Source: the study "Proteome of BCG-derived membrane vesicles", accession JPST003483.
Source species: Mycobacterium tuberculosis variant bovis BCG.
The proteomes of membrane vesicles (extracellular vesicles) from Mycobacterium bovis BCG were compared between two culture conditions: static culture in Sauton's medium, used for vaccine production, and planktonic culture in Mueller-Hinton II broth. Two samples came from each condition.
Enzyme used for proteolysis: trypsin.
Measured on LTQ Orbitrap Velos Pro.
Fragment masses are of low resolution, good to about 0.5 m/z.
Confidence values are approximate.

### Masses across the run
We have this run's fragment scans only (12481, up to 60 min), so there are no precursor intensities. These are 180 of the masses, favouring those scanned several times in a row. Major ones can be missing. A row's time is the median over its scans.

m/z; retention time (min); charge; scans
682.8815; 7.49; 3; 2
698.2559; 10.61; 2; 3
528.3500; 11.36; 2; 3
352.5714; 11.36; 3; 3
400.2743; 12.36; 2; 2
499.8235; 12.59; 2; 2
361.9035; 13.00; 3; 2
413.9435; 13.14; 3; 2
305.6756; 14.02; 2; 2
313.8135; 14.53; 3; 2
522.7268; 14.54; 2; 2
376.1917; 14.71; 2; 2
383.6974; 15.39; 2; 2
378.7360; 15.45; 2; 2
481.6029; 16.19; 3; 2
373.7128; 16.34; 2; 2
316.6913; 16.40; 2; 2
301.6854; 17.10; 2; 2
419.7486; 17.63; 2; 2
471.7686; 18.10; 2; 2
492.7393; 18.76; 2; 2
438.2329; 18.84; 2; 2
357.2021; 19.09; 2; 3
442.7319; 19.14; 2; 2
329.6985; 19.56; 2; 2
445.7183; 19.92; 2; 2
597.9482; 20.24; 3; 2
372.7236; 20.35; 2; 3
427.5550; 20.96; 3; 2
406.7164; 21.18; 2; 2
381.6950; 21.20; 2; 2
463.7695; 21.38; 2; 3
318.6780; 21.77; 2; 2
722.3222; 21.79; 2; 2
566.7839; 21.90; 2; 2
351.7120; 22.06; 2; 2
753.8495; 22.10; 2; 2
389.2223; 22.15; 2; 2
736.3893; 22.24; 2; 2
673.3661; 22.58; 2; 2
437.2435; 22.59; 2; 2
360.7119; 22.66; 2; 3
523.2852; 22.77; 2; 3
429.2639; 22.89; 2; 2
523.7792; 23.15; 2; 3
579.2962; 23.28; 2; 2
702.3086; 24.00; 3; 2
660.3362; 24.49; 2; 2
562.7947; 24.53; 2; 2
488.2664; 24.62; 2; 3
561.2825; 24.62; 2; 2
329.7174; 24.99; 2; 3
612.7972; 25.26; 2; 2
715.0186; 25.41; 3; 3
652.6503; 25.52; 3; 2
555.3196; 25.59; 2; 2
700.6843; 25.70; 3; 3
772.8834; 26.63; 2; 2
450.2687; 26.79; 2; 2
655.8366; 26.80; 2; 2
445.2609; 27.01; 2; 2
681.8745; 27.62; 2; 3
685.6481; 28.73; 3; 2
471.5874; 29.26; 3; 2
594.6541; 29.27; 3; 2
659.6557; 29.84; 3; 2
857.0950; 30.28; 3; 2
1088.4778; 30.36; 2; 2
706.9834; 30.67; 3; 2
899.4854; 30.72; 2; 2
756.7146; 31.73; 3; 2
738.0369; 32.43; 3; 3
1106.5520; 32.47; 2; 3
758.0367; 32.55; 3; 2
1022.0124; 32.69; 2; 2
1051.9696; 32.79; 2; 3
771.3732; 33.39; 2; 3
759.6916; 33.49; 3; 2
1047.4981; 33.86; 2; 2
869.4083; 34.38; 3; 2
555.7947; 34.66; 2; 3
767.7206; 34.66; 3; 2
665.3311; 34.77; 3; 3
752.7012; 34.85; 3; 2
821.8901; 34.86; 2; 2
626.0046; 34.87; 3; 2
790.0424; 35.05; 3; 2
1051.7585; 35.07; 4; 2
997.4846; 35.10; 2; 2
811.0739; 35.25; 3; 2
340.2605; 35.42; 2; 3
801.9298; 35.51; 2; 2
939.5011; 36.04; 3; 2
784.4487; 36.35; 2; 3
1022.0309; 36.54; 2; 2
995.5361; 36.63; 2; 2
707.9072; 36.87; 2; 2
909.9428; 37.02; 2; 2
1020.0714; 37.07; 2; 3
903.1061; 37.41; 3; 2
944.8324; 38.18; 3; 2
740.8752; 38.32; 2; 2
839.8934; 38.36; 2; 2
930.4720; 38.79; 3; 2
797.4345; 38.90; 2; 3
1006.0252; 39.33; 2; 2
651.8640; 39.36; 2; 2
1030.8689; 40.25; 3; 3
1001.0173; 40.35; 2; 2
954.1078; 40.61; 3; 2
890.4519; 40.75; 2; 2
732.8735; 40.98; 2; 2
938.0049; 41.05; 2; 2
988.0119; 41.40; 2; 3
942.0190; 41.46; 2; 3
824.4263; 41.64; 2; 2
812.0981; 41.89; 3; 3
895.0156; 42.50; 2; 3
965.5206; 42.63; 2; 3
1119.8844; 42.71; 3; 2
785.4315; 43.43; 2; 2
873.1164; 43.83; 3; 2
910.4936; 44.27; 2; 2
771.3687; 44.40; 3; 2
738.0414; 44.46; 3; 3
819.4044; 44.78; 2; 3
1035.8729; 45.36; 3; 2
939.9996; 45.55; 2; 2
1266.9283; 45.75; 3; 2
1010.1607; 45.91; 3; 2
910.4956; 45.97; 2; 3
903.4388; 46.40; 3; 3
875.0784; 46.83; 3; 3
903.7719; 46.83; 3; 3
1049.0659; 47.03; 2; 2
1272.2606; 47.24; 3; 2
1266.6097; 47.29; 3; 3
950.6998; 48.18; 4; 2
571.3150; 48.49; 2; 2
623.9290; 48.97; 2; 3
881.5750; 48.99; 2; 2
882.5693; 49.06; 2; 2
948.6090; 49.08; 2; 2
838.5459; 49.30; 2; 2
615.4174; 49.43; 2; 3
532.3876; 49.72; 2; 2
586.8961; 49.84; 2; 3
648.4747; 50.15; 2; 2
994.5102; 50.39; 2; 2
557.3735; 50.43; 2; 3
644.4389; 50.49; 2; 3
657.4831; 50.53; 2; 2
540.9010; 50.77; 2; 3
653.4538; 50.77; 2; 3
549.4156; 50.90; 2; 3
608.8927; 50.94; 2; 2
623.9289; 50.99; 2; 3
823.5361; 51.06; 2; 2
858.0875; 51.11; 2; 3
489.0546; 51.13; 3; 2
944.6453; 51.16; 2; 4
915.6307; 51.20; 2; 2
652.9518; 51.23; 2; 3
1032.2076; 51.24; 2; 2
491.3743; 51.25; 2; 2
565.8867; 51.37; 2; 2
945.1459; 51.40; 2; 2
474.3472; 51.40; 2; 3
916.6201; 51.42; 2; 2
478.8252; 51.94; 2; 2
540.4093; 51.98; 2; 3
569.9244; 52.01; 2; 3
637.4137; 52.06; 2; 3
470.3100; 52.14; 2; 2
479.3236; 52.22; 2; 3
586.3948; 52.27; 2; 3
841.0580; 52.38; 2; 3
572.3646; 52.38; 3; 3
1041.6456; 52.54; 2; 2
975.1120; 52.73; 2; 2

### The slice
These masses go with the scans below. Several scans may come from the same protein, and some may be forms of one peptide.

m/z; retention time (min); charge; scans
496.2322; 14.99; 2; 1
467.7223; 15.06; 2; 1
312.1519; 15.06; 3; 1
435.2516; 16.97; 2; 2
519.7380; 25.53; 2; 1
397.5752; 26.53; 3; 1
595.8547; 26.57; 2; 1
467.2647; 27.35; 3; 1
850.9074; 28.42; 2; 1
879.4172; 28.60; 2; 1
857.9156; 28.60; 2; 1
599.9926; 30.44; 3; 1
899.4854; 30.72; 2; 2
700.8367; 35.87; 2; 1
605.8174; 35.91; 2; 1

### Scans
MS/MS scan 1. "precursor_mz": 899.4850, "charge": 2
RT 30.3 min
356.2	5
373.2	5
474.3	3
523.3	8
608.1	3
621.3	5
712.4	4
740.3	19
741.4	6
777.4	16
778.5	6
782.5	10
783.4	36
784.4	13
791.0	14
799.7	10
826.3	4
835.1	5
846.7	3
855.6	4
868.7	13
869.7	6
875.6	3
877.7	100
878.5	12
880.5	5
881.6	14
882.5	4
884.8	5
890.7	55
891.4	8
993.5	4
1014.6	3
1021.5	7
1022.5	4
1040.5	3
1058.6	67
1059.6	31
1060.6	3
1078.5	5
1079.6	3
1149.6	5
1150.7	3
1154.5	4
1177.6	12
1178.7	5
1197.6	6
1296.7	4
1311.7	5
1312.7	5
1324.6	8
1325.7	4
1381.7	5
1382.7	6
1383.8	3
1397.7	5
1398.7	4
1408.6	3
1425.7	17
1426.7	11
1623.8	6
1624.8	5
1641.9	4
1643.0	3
Best hit: (+42.01)-SAPTANRPAIGVFTPTR
Est. probability: 99%
Marked peaks: 356.2 y3-NH3 | 373.2 y3 | 474.3 y4 | 608.1 y11^2 | 621.3 y5 | 712.4 a7 | 740.3 b7 | 741.4 b7 isotope | 777.4 y7 | 778.5 y7 isotope | 799.7 y15^2 | 835.1 y16^2 | 880.5 a9 | 890.7 parent-H2O^2 | 993.5 a10 | 1021.5 b10 | 1022.5 b10 isotope | 1040.5 y10-H2O | 1058.6 y10 | 1059.6 y10 isotope | 1078.5 b11 | 1079.6 b11 isotope | 1149.6 a12 | 1177.6 b12 | 1178.7 b12 isotope | 1197.6 y11-NH3 | 1296.7 a13 | 1311.7 y12-NH3 | 1324.6 b13 | 1325.7 b13 isotope | 1381.7 y13-H2O | 1382.7 y13-NH3 | 1383.8 y13-NH3 isotope | 1397.7 a14 | 1408.6 b14-NH3 | 1425.7 b14 | 1426.7 b14 isotope | 1623.8 b16 | 1624.8 b16 isotope

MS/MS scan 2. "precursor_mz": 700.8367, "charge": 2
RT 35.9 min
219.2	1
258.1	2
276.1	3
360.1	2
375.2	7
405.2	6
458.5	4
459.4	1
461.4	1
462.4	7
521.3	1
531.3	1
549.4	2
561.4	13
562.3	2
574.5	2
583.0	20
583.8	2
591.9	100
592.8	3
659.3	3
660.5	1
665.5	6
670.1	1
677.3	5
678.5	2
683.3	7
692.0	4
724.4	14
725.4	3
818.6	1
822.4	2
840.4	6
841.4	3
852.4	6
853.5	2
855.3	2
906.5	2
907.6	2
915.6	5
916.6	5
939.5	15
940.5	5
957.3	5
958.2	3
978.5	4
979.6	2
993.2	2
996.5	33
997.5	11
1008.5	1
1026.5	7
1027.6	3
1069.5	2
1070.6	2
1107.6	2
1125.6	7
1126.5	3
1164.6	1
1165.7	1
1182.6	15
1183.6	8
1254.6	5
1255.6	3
Best hit: AFWGSQYWVEK
Est. probability: 99%
Marked peaks: 219.2 b2 | 276.1 y2 | 375.2 y3 | 405.2 b3 | 462.4 b4 | 531.3 b5-H2O | 561.4 y4 | 562.3 y4 isotope | 583.0 y9-H2O^2 | 591.9 y9^2 | 659.3 b6-H2O | 665.5 y10^2 | 677.3 b6 | 678.5 b6 isotope | 692.0 parent-H2O^2 | 724.4 y5 | 725.4 y5 isotope | 822.4 b7-H2O | 840.4 b7 | 841.4 b7 isotope | 852.4 y6 | 853.5 y6 isotope | 939.5 y7 | 940.5 y7 isotope | 978.5 y8-H2O | 979.6 y8-H2O isotope | 996.5 y8 | 997.5 y8 isotope | 1008.5 b8-H2O | 1026.5 b8 | 1027.6 b8 isotope | 1107.6 b9-H2O | 1125.6 b9 | 1126.5 b9 isotope | 1164.6 y9-H2O | 1182.6 y9 | 1183.6 y9 isotope | 1254.6 b10 | 1255.6 b10 isotope

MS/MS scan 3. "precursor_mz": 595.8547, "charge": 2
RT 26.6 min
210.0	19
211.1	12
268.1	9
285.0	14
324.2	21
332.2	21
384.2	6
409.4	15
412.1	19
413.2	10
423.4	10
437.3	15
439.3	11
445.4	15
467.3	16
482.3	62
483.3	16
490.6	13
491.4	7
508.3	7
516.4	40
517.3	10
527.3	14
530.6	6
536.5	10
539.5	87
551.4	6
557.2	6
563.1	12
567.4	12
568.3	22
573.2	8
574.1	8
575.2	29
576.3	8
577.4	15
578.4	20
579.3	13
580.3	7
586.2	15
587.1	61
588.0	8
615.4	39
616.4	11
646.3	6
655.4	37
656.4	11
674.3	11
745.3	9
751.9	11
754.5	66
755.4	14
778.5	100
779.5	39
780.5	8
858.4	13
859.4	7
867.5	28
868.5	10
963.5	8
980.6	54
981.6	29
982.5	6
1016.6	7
Best hit: LPLIVQNTHR
Est. probability: 99%
Marked peaks: 324.2 b3 | 409.4 a4 | 437.3 b4 | 527.3 y4 | 530.6 y9-H2O^2 | 536.5 b5 | 539.5 y9^2 | 587.1 parent-H2O^2 | 655.4 y5 | 656.4 y5 isotope | 754.5 y6 | 755.4 y6 isotope | 778.5 b7 | 779.5 b7 isotope | 867.5 y7 | 868.5 y7 isotope | 980.6 y8 | 981.6 y8 isotope | 1016.6 b9

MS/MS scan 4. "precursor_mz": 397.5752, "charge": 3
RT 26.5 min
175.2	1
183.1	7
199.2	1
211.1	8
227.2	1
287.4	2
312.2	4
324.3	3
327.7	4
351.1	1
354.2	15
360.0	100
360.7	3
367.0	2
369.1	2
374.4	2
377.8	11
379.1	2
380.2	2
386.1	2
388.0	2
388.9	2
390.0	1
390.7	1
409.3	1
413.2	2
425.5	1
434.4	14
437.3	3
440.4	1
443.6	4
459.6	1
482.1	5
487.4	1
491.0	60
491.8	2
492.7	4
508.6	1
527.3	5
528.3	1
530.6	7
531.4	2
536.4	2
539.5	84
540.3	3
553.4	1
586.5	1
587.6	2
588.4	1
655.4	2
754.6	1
The same neutral mass as scan 3, at another charge and at about the same time. Recurring here: scan 3's b3, b4, b5, y4 and y9^2.
Best hit: LPLIVQNTHR
Est. probability: 90%
Marked peaks: 183.1 a2 | 211.1 b2 | 312.2 y2 | 324.3 b3 | 354.2 y9-H2O^3 | 360.0 y9^3 | 377.8 y6^2 | 413.2 y3 | 434.4 y7^2 | 437.3 b4 | 491.0 y8^2 | 527.3 y4 | 528.3 y4 isotope | 536.4 b5 | 539.5 y9^2

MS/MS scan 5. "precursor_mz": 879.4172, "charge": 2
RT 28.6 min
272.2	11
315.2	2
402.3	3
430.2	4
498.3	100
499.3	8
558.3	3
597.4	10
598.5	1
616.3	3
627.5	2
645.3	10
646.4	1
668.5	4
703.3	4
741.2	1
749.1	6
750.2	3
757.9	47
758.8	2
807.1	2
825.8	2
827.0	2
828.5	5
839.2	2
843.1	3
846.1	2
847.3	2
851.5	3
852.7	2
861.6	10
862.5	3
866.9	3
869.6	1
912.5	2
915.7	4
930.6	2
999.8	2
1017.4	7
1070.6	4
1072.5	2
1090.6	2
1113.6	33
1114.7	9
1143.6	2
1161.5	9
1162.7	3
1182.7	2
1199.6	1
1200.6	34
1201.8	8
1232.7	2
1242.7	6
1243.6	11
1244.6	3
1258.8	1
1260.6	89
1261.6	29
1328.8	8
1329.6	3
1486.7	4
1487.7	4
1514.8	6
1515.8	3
Best hit: (+57.02)-SVWQSPTSC(+57.02)AVPEPR
Est. probability: 85%
Marked peaks: 272.2 y2 | 402.3 a3 | 430.2 b3 | 498.3 y4 | 499.3 y4 isotope | 558.3 b4 | 597.4 y5 | 598.5 y5 isotope | 645.3 b5 | 646.4 b5 isotope | 668.5 y6 | 757.9 y13^2 | 828.5 y7 | 912.5 b8-H2O | 930.6 b8 | 1072.5 b9-H2O | 1090.6 b9 | 1113.6 y10 | 1114.7 y10 isotope | 1143.6 b10-H2O | 1161.5 b10 | 1162.7 b10 isotope | 1200.6 y11 | 1201.8 y11 isotope | 1232.7 a11 | 1242.7 b11-H2O | 1243.6 b11-NH3 | 1244.6 b11-NH3 isotope | 1260.6 b11 | 1261.6 b11 isotope | 1328.8 y12 | 1329.6 y12 isotope | 1486.7 b13 | 1487.7 b13 isotope | 1514.8 y13 | 1515.8 y13 isotope

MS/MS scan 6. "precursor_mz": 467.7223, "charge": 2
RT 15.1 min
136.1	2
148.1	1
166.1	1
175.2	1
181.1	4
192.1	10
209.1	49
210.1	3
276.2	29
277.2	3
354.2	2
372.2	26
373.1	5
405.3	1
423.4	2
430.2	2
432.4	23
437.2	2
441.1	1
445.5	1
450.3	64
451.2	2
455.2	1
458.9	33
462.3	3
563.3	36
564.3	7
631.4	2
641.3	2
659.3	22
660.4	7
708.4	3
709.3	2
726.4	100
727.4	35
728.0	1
Best hit: AHYTGETR
Est. probability: 99%
Marked peaks: 136.1 immonium Y | 175.2 y1 | 181.1 a2 | 192.1 b2-NH3 | 209.1 b2 | 276.2 y2 | 372.2 b3 | 373.1 b3 isotope | 432.4 y7^2 | 458.9 parent-H2O^2 | 462.3 y4 | 563.3 y5 | 564.3 y5 isotope | 641.3 b6-H2O | 659.3 b6 | 660.4 b6 isotope | 708.4 y6-H2O | 726.4 y6 | 727.4 y6 isotope

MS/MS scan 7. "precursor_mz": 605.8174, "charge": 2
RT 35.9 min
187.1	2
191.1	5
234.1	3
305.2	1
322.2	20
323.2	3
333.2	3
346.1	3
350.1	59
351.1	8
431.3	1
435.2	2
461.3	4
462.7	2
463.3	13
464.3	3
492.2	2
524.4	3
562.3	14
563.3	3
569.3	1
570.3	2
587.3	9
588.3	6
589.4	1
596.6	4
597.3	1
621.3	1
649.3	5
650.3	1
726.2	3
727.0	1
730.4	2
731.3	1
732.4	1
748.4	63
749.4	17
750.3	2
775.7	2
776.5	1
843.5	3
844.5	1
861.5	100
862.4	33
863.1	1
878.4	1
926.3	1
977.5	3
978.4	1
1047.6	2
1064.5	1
Best hit: YWIWTQVSK
Est. probability: 99%
Marked peaks: 234.1 y2 | 322.2 a2 | 333.2 y3 | 350.1 b2 | 351.1 b2 isotope | 461.3 y4 | 463.3 b3 | 464.3 b3 isotope | 524.4 y8^2 | 562.3 y5 | 563.3 y5 isotope | 649.3 b4 | 650.3 b4 isotope | 730.4 y6-H2O | 748.4 y6 | 749.4 y6 isotope | 843.5 y7-H2O | 861.5 y7 | 862.4 y7 isotope | 878.4 b6 | 977.5 b7 | 978.4 b7 isotope | 1064.5 b8

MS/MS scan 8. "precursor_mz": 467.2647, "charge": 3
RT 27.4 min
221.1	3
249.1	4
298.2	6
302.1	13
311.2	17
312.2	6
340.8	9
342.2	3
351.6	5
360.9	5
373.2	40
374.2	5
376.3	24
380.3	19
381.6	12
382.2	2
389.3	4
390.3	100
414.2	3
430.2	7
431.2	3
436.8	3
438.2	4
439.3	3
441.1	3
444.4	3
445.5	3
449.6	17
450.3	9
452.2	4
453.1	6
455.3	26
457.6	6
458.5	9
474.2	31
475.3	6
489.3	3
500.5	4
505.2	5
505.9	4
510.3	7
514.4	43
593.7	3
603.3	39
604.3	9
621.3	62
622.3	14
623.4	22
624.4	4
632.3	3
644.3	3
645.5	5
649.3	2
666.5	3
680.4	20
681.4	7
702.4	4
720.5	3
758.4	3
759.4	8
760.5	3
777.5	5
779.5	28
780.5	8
Against scan 1, the neutral mass is about 398.18 Da lighter. Recurring here: scan 1's y3, y4, y5 and y7. Moved by the same mass: that scan's b7 to 342.2 (b3 here), b10 to 623.4 (b6 here), b11 to 680.4 (b7 here), b12 to 779.5 (b8 here).
Best hit: ANRPAIGVFTPTR
Est. probability: 99%
Marked peaks: 311.2 y5^2 | 340.8 b7^2 | 342.2 b3 | 373.2 y3 | 374.2 y3 isotope | 380.3 y7-H2O^2 | 389.3 y7^2 | 390.3 b8^2 | 474.2 y4 | 475.3 y4 isotope | 510.3 b5 | 514.4 b10^2 | 603.3 y5-H2O | 621.3 y5 | 622.3 y5 isotope | 623.4 b6 | 624.4 b6 isotope | 680.4 b7 | 681.4 b7 isotope | 720.5 y6 | 777.5 y7 | 779.5 b8 | 780.5 b8 isotope

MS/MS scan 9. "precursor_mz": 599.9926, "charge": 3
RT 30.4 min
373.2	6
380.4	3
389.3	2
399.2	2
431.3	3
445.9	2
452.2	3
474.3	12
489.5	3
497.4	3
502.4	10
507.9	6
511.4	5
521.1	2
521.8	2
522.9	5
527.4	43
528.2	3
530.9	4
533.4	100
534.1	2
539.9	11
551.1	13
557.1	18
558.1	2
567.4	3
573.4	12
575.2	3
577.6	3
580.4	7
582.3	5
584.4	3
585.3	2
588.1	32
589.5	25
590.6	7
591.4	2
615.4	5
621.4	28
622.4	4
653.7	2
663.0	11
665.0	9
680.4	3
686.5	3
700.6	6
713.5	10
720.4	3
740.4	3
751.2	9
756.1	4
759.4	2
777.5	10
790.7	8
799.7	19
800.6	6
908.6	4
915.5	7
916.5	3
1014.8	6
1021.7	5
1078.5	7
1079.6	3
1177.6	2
The same neutral mass as scan 1, at another charge and at about the same time. The peaks in common include that scan's b10, b11, b12, y3, y4, y5, y7 and y15^2.
Best hit: (+42.01)-SAPTANRPAIGVFTPTR
Est. probability: 99%
Marked peaks: 373.2 y3 | 399.2 b4 | 474.3 y4 | 502.4 b10-H2O^2 | 511.4 b10^2 | 527.4 y15-H2O^3 | 533.4 y15^3 | 539.9 b11^2 | 557.1 y16^3 | 584.4 b6 | 589.5 b12^2 | 621.4 y5 | 622.4 y5 isotope | 663.0 b13^2 | 665.0 y12^2 | 700.6 y13^2 | 713.5 b14^2 | 720.4 y6 | 740.4 b7 | 751.2 y14^2 | 759.4 y7-H2O | 777.5 y7 | 799.7 y15^2 | 908.6 b9 | 1021.7 b10 | 1078.5 b11 | 1079.6 b11 isotope | 1177.6 b12

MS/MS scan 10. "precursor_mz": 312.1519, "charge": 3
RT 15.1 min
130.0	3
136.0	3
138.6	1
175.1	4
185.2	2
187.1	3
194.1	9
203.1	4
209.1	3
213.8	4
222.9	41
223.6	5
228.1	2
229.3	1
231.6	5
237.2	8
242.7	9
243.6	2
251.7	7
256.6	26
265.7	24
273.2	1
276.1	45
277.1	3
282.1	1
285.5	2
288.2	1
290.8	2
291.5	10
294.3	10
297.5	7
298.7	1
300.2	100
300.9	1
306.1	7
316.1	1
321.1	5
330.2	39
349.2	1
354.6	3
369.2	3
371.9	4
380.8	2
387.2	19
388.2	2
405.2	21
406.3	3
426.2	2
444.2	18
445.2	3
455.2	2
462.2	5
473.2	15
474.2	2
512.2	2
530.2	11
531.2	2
Same neutral mass as scan 6, in a different charge state and at about the same time. Shared peaks include that scan's b2, y1, y2 and y4.
Best hit: AHYTGETR
Est. probability: 99%
Marked peaks: 136.0 immonium Y | 175.1 y1 | 209.1 b2 | 231.6 y4^2 | 237.2 b4^2 | 256.6 b5-H2O^2 | 265.7 b5^2 | 276.1 y2 | 330.2 b6^2 | 387.2 y3-H2O | 405.2 y3 | 406.3 y3 isotope | 444.2 y4-H2O | 462.2 y4 | 473.2 b4 | 474.2 b4 isotope | 530.2 b5 | 531.2 b5 isotope

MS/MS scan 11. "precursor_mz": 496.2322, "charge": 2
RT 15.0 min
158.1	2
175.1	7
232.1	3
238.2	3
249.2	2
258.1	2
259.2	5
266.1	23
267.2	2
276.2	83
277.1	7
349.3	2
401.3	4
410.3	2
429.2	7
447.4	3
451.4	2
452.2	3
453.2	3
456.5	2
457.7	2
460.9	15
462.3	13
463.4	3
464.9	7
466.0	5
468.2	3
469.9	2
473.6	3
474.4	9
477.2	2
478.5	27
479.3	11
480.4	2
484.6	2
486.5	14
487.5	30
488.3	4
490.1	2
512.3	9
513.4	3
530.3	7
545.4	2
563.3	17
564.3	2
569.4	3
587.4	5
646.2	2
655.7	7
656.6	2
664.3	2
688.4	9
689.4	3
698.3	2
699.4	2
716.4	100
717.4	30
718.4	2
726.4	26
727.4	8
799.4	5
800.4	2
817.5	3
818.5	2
Relative to scan 10, this peptide measures about 57.02 Da heavier. The peaks in common include scan 10's y1, y2 and y4. Shifted by that mass: scan 10's b2 to 266.1, b4 to 530.3, b5 to 587.4.
Best hit: (+57.02)-AHYTGETR
Est. probability: 60%
Next best: AH(+57.02)YTGETR (prob. 15%)
Marked peaks (best match): 158.1 y1-NH3 | 175.1 y1 | 238.2 a2 | 259.2 y2-NH3 | 266.1 b2 | 276.2 y2 | 401.3 a3 | 429.2 b3 | 462.3 y4 | 463.4 y4 isotope | 487.5 parent-H2O^2 | 512.3 b4-H2O | 513.4 b4-H2O isotope | 530.3 b4 | 563.3 y5 | 564.3 y5 isotope | 569.4 b5-H2O | 587.4 b5 | 688.4 a6 | 698.3 b6-H2O | 716.4 b6 | 717.4 b6 isotope | 726.4 y6 | 727.4 y6 isotope | 799.4 b7-H2O | 800.4 b7-H2O isotope | 817.5 b7 | 818.5 b7 isotope

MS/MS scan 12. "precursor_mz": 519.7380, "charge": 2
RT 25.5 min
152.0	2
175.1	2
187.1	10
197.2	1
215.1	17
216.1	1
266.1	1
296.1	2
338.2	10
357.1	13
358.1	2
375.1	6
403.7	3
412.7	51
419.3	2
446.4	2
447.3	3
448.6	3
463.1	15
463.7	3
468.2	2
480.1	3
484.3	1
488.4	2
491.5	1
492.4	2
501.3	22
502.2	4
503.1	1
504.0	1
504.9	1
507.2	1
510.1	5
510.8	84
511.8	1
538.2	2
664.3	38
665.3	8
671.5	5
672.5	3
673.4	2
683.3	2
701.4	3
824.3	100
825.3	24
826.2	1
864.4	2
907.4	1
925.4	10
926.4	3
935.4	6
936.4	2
Best hit: LTC(+57.02)YYYR
Est. probability: 99%
Marked peaks: 175.1 y1 | 187.1 a2 | 215.1 b2 | 338.2 y2 | 357.1 b3-H2O | 358.1 b3-H2O isotope | 375.1 b3 | 412.7 y5^2 | 463.1 y6^2 | 501.3 y3 | 502.2 y3 isotope | 510.8 parent-H2O^2 | 538.2 b4 | 664.3 y4 | 665.3 y4 isotope | 701.4 b5 | 824.3 y5 | 825.3 y5 isotope | 864.4 b6 | 925.4 y6 | 926.4 y6 isotope

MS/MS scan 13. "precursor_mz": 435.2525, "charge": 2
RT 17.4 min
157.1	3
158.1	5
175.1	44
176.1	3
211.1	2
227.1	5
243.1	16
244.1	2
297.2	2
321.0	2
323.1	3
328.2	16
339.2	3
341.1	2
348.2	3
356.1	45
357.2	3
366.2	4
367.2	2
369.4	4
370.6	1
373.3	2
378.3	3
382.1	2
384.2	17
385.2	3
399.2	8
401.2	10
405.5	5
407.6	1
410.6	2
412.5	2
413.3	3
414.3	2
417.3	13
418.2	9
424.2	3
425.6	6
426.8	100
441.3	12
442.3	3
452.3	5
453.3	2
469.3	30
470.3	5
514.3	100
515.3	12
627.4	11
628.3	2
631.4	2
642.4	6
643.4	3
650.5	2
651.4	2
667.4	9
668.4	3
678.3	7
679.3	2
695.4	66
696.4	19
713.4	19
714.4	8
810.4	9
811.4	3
Best hit: RAQIPER
Est. probability: 99%
Marked peaks: 157.1 y1-H2O | 158.1 y1-NH3 | 175.1 y1 | 211.1 b2-NH3 | 328.2 a3 | 339.2 b3-NH3 | 356.1 b3 | 384.2 y3-NH3 | 385.2 y3-NH3 isotope | 401.2 y3 | 441.3 a4 | 452.3 b4-NH3 | 469.3 b4 | 470.3 b4 isotope | 514.3 y4 | 515.3 y4 isotope | 642.4 y5 | 643.4 y5 isotope | 667.4 a6 | 678.3 b6-NH3 | 679.3 b6-NH3 isotope | 695.4 b6 | 713.4 y6 | 714.4 y6 isotope

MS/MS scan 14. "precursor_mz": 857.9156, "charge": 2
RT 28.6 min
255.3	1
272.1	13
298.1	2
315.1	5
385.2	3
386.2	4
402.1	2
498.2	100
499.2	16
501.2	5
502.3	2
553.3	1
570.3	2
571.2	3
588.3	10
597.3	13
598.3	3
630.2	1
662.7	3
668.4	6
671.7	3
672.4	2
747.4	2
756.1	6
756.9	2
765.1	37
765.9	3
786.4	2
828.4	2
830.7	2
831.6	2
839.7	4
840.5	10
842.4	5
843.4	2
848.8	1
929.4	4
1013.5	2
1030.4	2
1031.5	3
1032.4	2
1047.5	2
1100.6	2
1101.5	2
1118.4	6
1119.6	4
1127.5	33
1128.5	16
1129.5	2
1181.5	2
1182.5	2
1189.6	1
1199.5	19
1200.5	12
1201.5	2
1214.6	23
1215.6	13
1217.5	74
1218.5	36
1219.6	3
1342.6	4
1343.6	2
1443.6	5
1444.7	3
Compared with scan 5, the neutral mass is about 43.00 Da lighter. The peaks in common include that scan's y2, y4 and y5. Moved by the same mass: scan 5's b9 to 1047.5, b10 to 1118.4, b11 to 1217.5, b13 to 1443.6.
Best hit: SVWQSPTSC(+71.04)AVPEPR
Est. probability: 75%
Marked peaks: 272.1 y2 | 498.2 y4 | 499.2 y4 isotope | 501.2 b4 | 502.3 b4 isotope | 570.3 b5-H2O | 571.2 b5-NH3 | 588.3 b5 | 597.3 y5 | 598.3 y5 isotope | 765.1 y13^2 | 786.4 b7 | 842.4 y7 | 843.4 y7 isotope | 929.4 y8 | 1047.5 b9 | 1100.6 b10-H2O | 1118.4 b10 | 1119.6 b10 isotope | 1127.5 y10 | 1128.5 y10 isotope | 1199.5 b11-H2O | 1214.6 y11 | 1215.6 y11 isotope | 1217.5 b11 | 1218.5 b11 isotope | 1342.6 y12 | 1343.6 y12 isotope | 1443.6 b13 | 1444.7 b13 isotope

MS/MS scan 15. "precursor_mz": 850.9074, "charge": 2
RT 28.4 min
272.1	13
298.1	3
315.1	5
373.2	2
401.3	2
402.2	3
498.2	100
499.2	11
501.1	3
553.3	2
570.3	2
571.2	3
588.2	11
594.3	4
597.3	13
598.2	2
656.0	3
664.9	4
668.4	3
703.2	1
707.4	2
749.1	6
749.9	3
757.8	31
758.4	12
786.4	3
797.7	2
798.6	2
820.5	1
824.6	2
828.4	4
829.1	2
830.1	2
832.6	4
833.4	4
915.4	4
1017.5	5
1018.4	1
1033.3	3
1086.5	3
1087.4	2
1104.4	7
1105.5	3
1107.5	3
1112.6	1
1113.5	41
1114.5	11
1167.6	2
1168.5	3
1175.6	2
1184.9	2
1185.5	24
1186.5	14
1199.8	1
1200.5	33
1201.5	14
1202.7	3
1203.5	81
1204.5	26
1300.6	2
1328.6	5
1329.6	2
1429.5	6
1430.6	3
Against scan 5, this peptide measures about 57.02 Da lighter. The peaks in common include scan 5's y2, y4, y5, y7, y10, y11, y12 and y13^2. Shifted by that mass: that scan's b3 to 373.2, b4 to 501.1, b5 to 588.2, b9 to 1033.3, b10 to 1104.4.
Best hit: SVWQSPTSC(+57.02)AVPEPR
Est. probability: 99%
Marked peaks: 272.1 y2 | 373.2 b3 | 498.2 y4 | 499.2 y4 isotope | 501.1 b4 | 570.3 b5-H2O | 571.2 b5-NH3 | 588.2 b5 | 597.3 y5 | 598.2 y5 isotope | 664.9 y12^2 | 757.8 y13^2 | 786.4 b7 | 828.4 y7 | 915.4 y8 | 1033.3 b9 | 1086.5 b10-H2O | 1104.4 b10 | 1105.5 b10 isotope | 1113.5 y10 | 1114.5 y10 isotope | 1175.6 a11 | 1185.5 b11-H2O | 1200.5 y11 | 1201.5 y11 isotope | 1203.5 b11 | 1204.5 b11 isotope | 1300.6 b12 | 1328.6 y12 | 1329.6 y12 isotope | 1429.5 b13 | 1430.6 b13 isotope

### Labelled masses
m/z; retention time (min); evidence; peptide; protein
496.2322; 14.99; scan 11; (+57.02)-AHYTGETR (uncertain); Succinate dehydrogenase (A0A045J1Q1), if the peptide is right
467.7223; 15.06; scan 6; AHYTGETR; Succinate dehydrogenase (A0A045J1Q1)
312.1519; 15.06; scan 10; AHYTGETR; Succinate dehydrogenase (A0A045J1Q1)
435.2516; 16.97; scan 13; RAQIPER; Succinate dehydrogenase (A0A045J1Q1)
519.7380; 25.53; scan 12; LTC(+57.02)YYYR; Succinate dehydrogenase (A0A045J1Q1)
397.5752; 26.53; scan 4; LPLIVQNTHR; Succinate dehydrogenase (A0A045J1Q1)
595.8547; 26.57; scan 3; LPLIVQNTHR; Succinate dehydrogenase (A0A045J1Q1)
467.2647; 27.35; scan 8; ANRPAIGVFTPTR; Succinate dehydrogenase (A0A045J1Q1)
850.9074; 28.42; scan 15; SVWQSPTSC(+57.02)AVPEPR; Succinate dehydrogenase (A0A045J1Q1)
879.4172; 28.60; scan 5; (+57.02)-SVWQSPTSC(+57.02)AVPEPR; Succinate dehydrogenase (A0A045J1Q1)
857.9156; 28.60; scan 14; SVWQSPTSC(+71.04)AVPEPR (uncertain); Succinate dehydrogenase (A0A045J1Q1), if the peptide is right
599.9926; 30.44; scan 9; (+42.01)-SAPTANRPAIGVFTPTR; Succinate dehydrogenase (A0A045J1Q1)
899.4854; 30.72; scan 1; (+42.01)-SAPTANRPAIGVFTPTR; Succinate dehydrogenase (A0A045J1Q1)
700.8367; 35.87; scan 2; AFWGSQYWVEK; Succinate dehydrogenase (A0A045J1Q1)
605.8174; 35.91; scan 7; YWIWTQVSK; Succinate dehydrogenase (A0A045J1Q1)

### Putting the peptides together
- Scans 1, 2, 3, 4, 5, 6, 7, 8, 9, 10, 12, 13 and 15: 9 peptides of Succinate dehydrogenase (A4S10_00270, A0A045J1Q1). These scans cover residues 2-24, 53-63, 112-118, 124-156 and 227-235 of its 273 residues. Scans 11 and 14 may belong here too.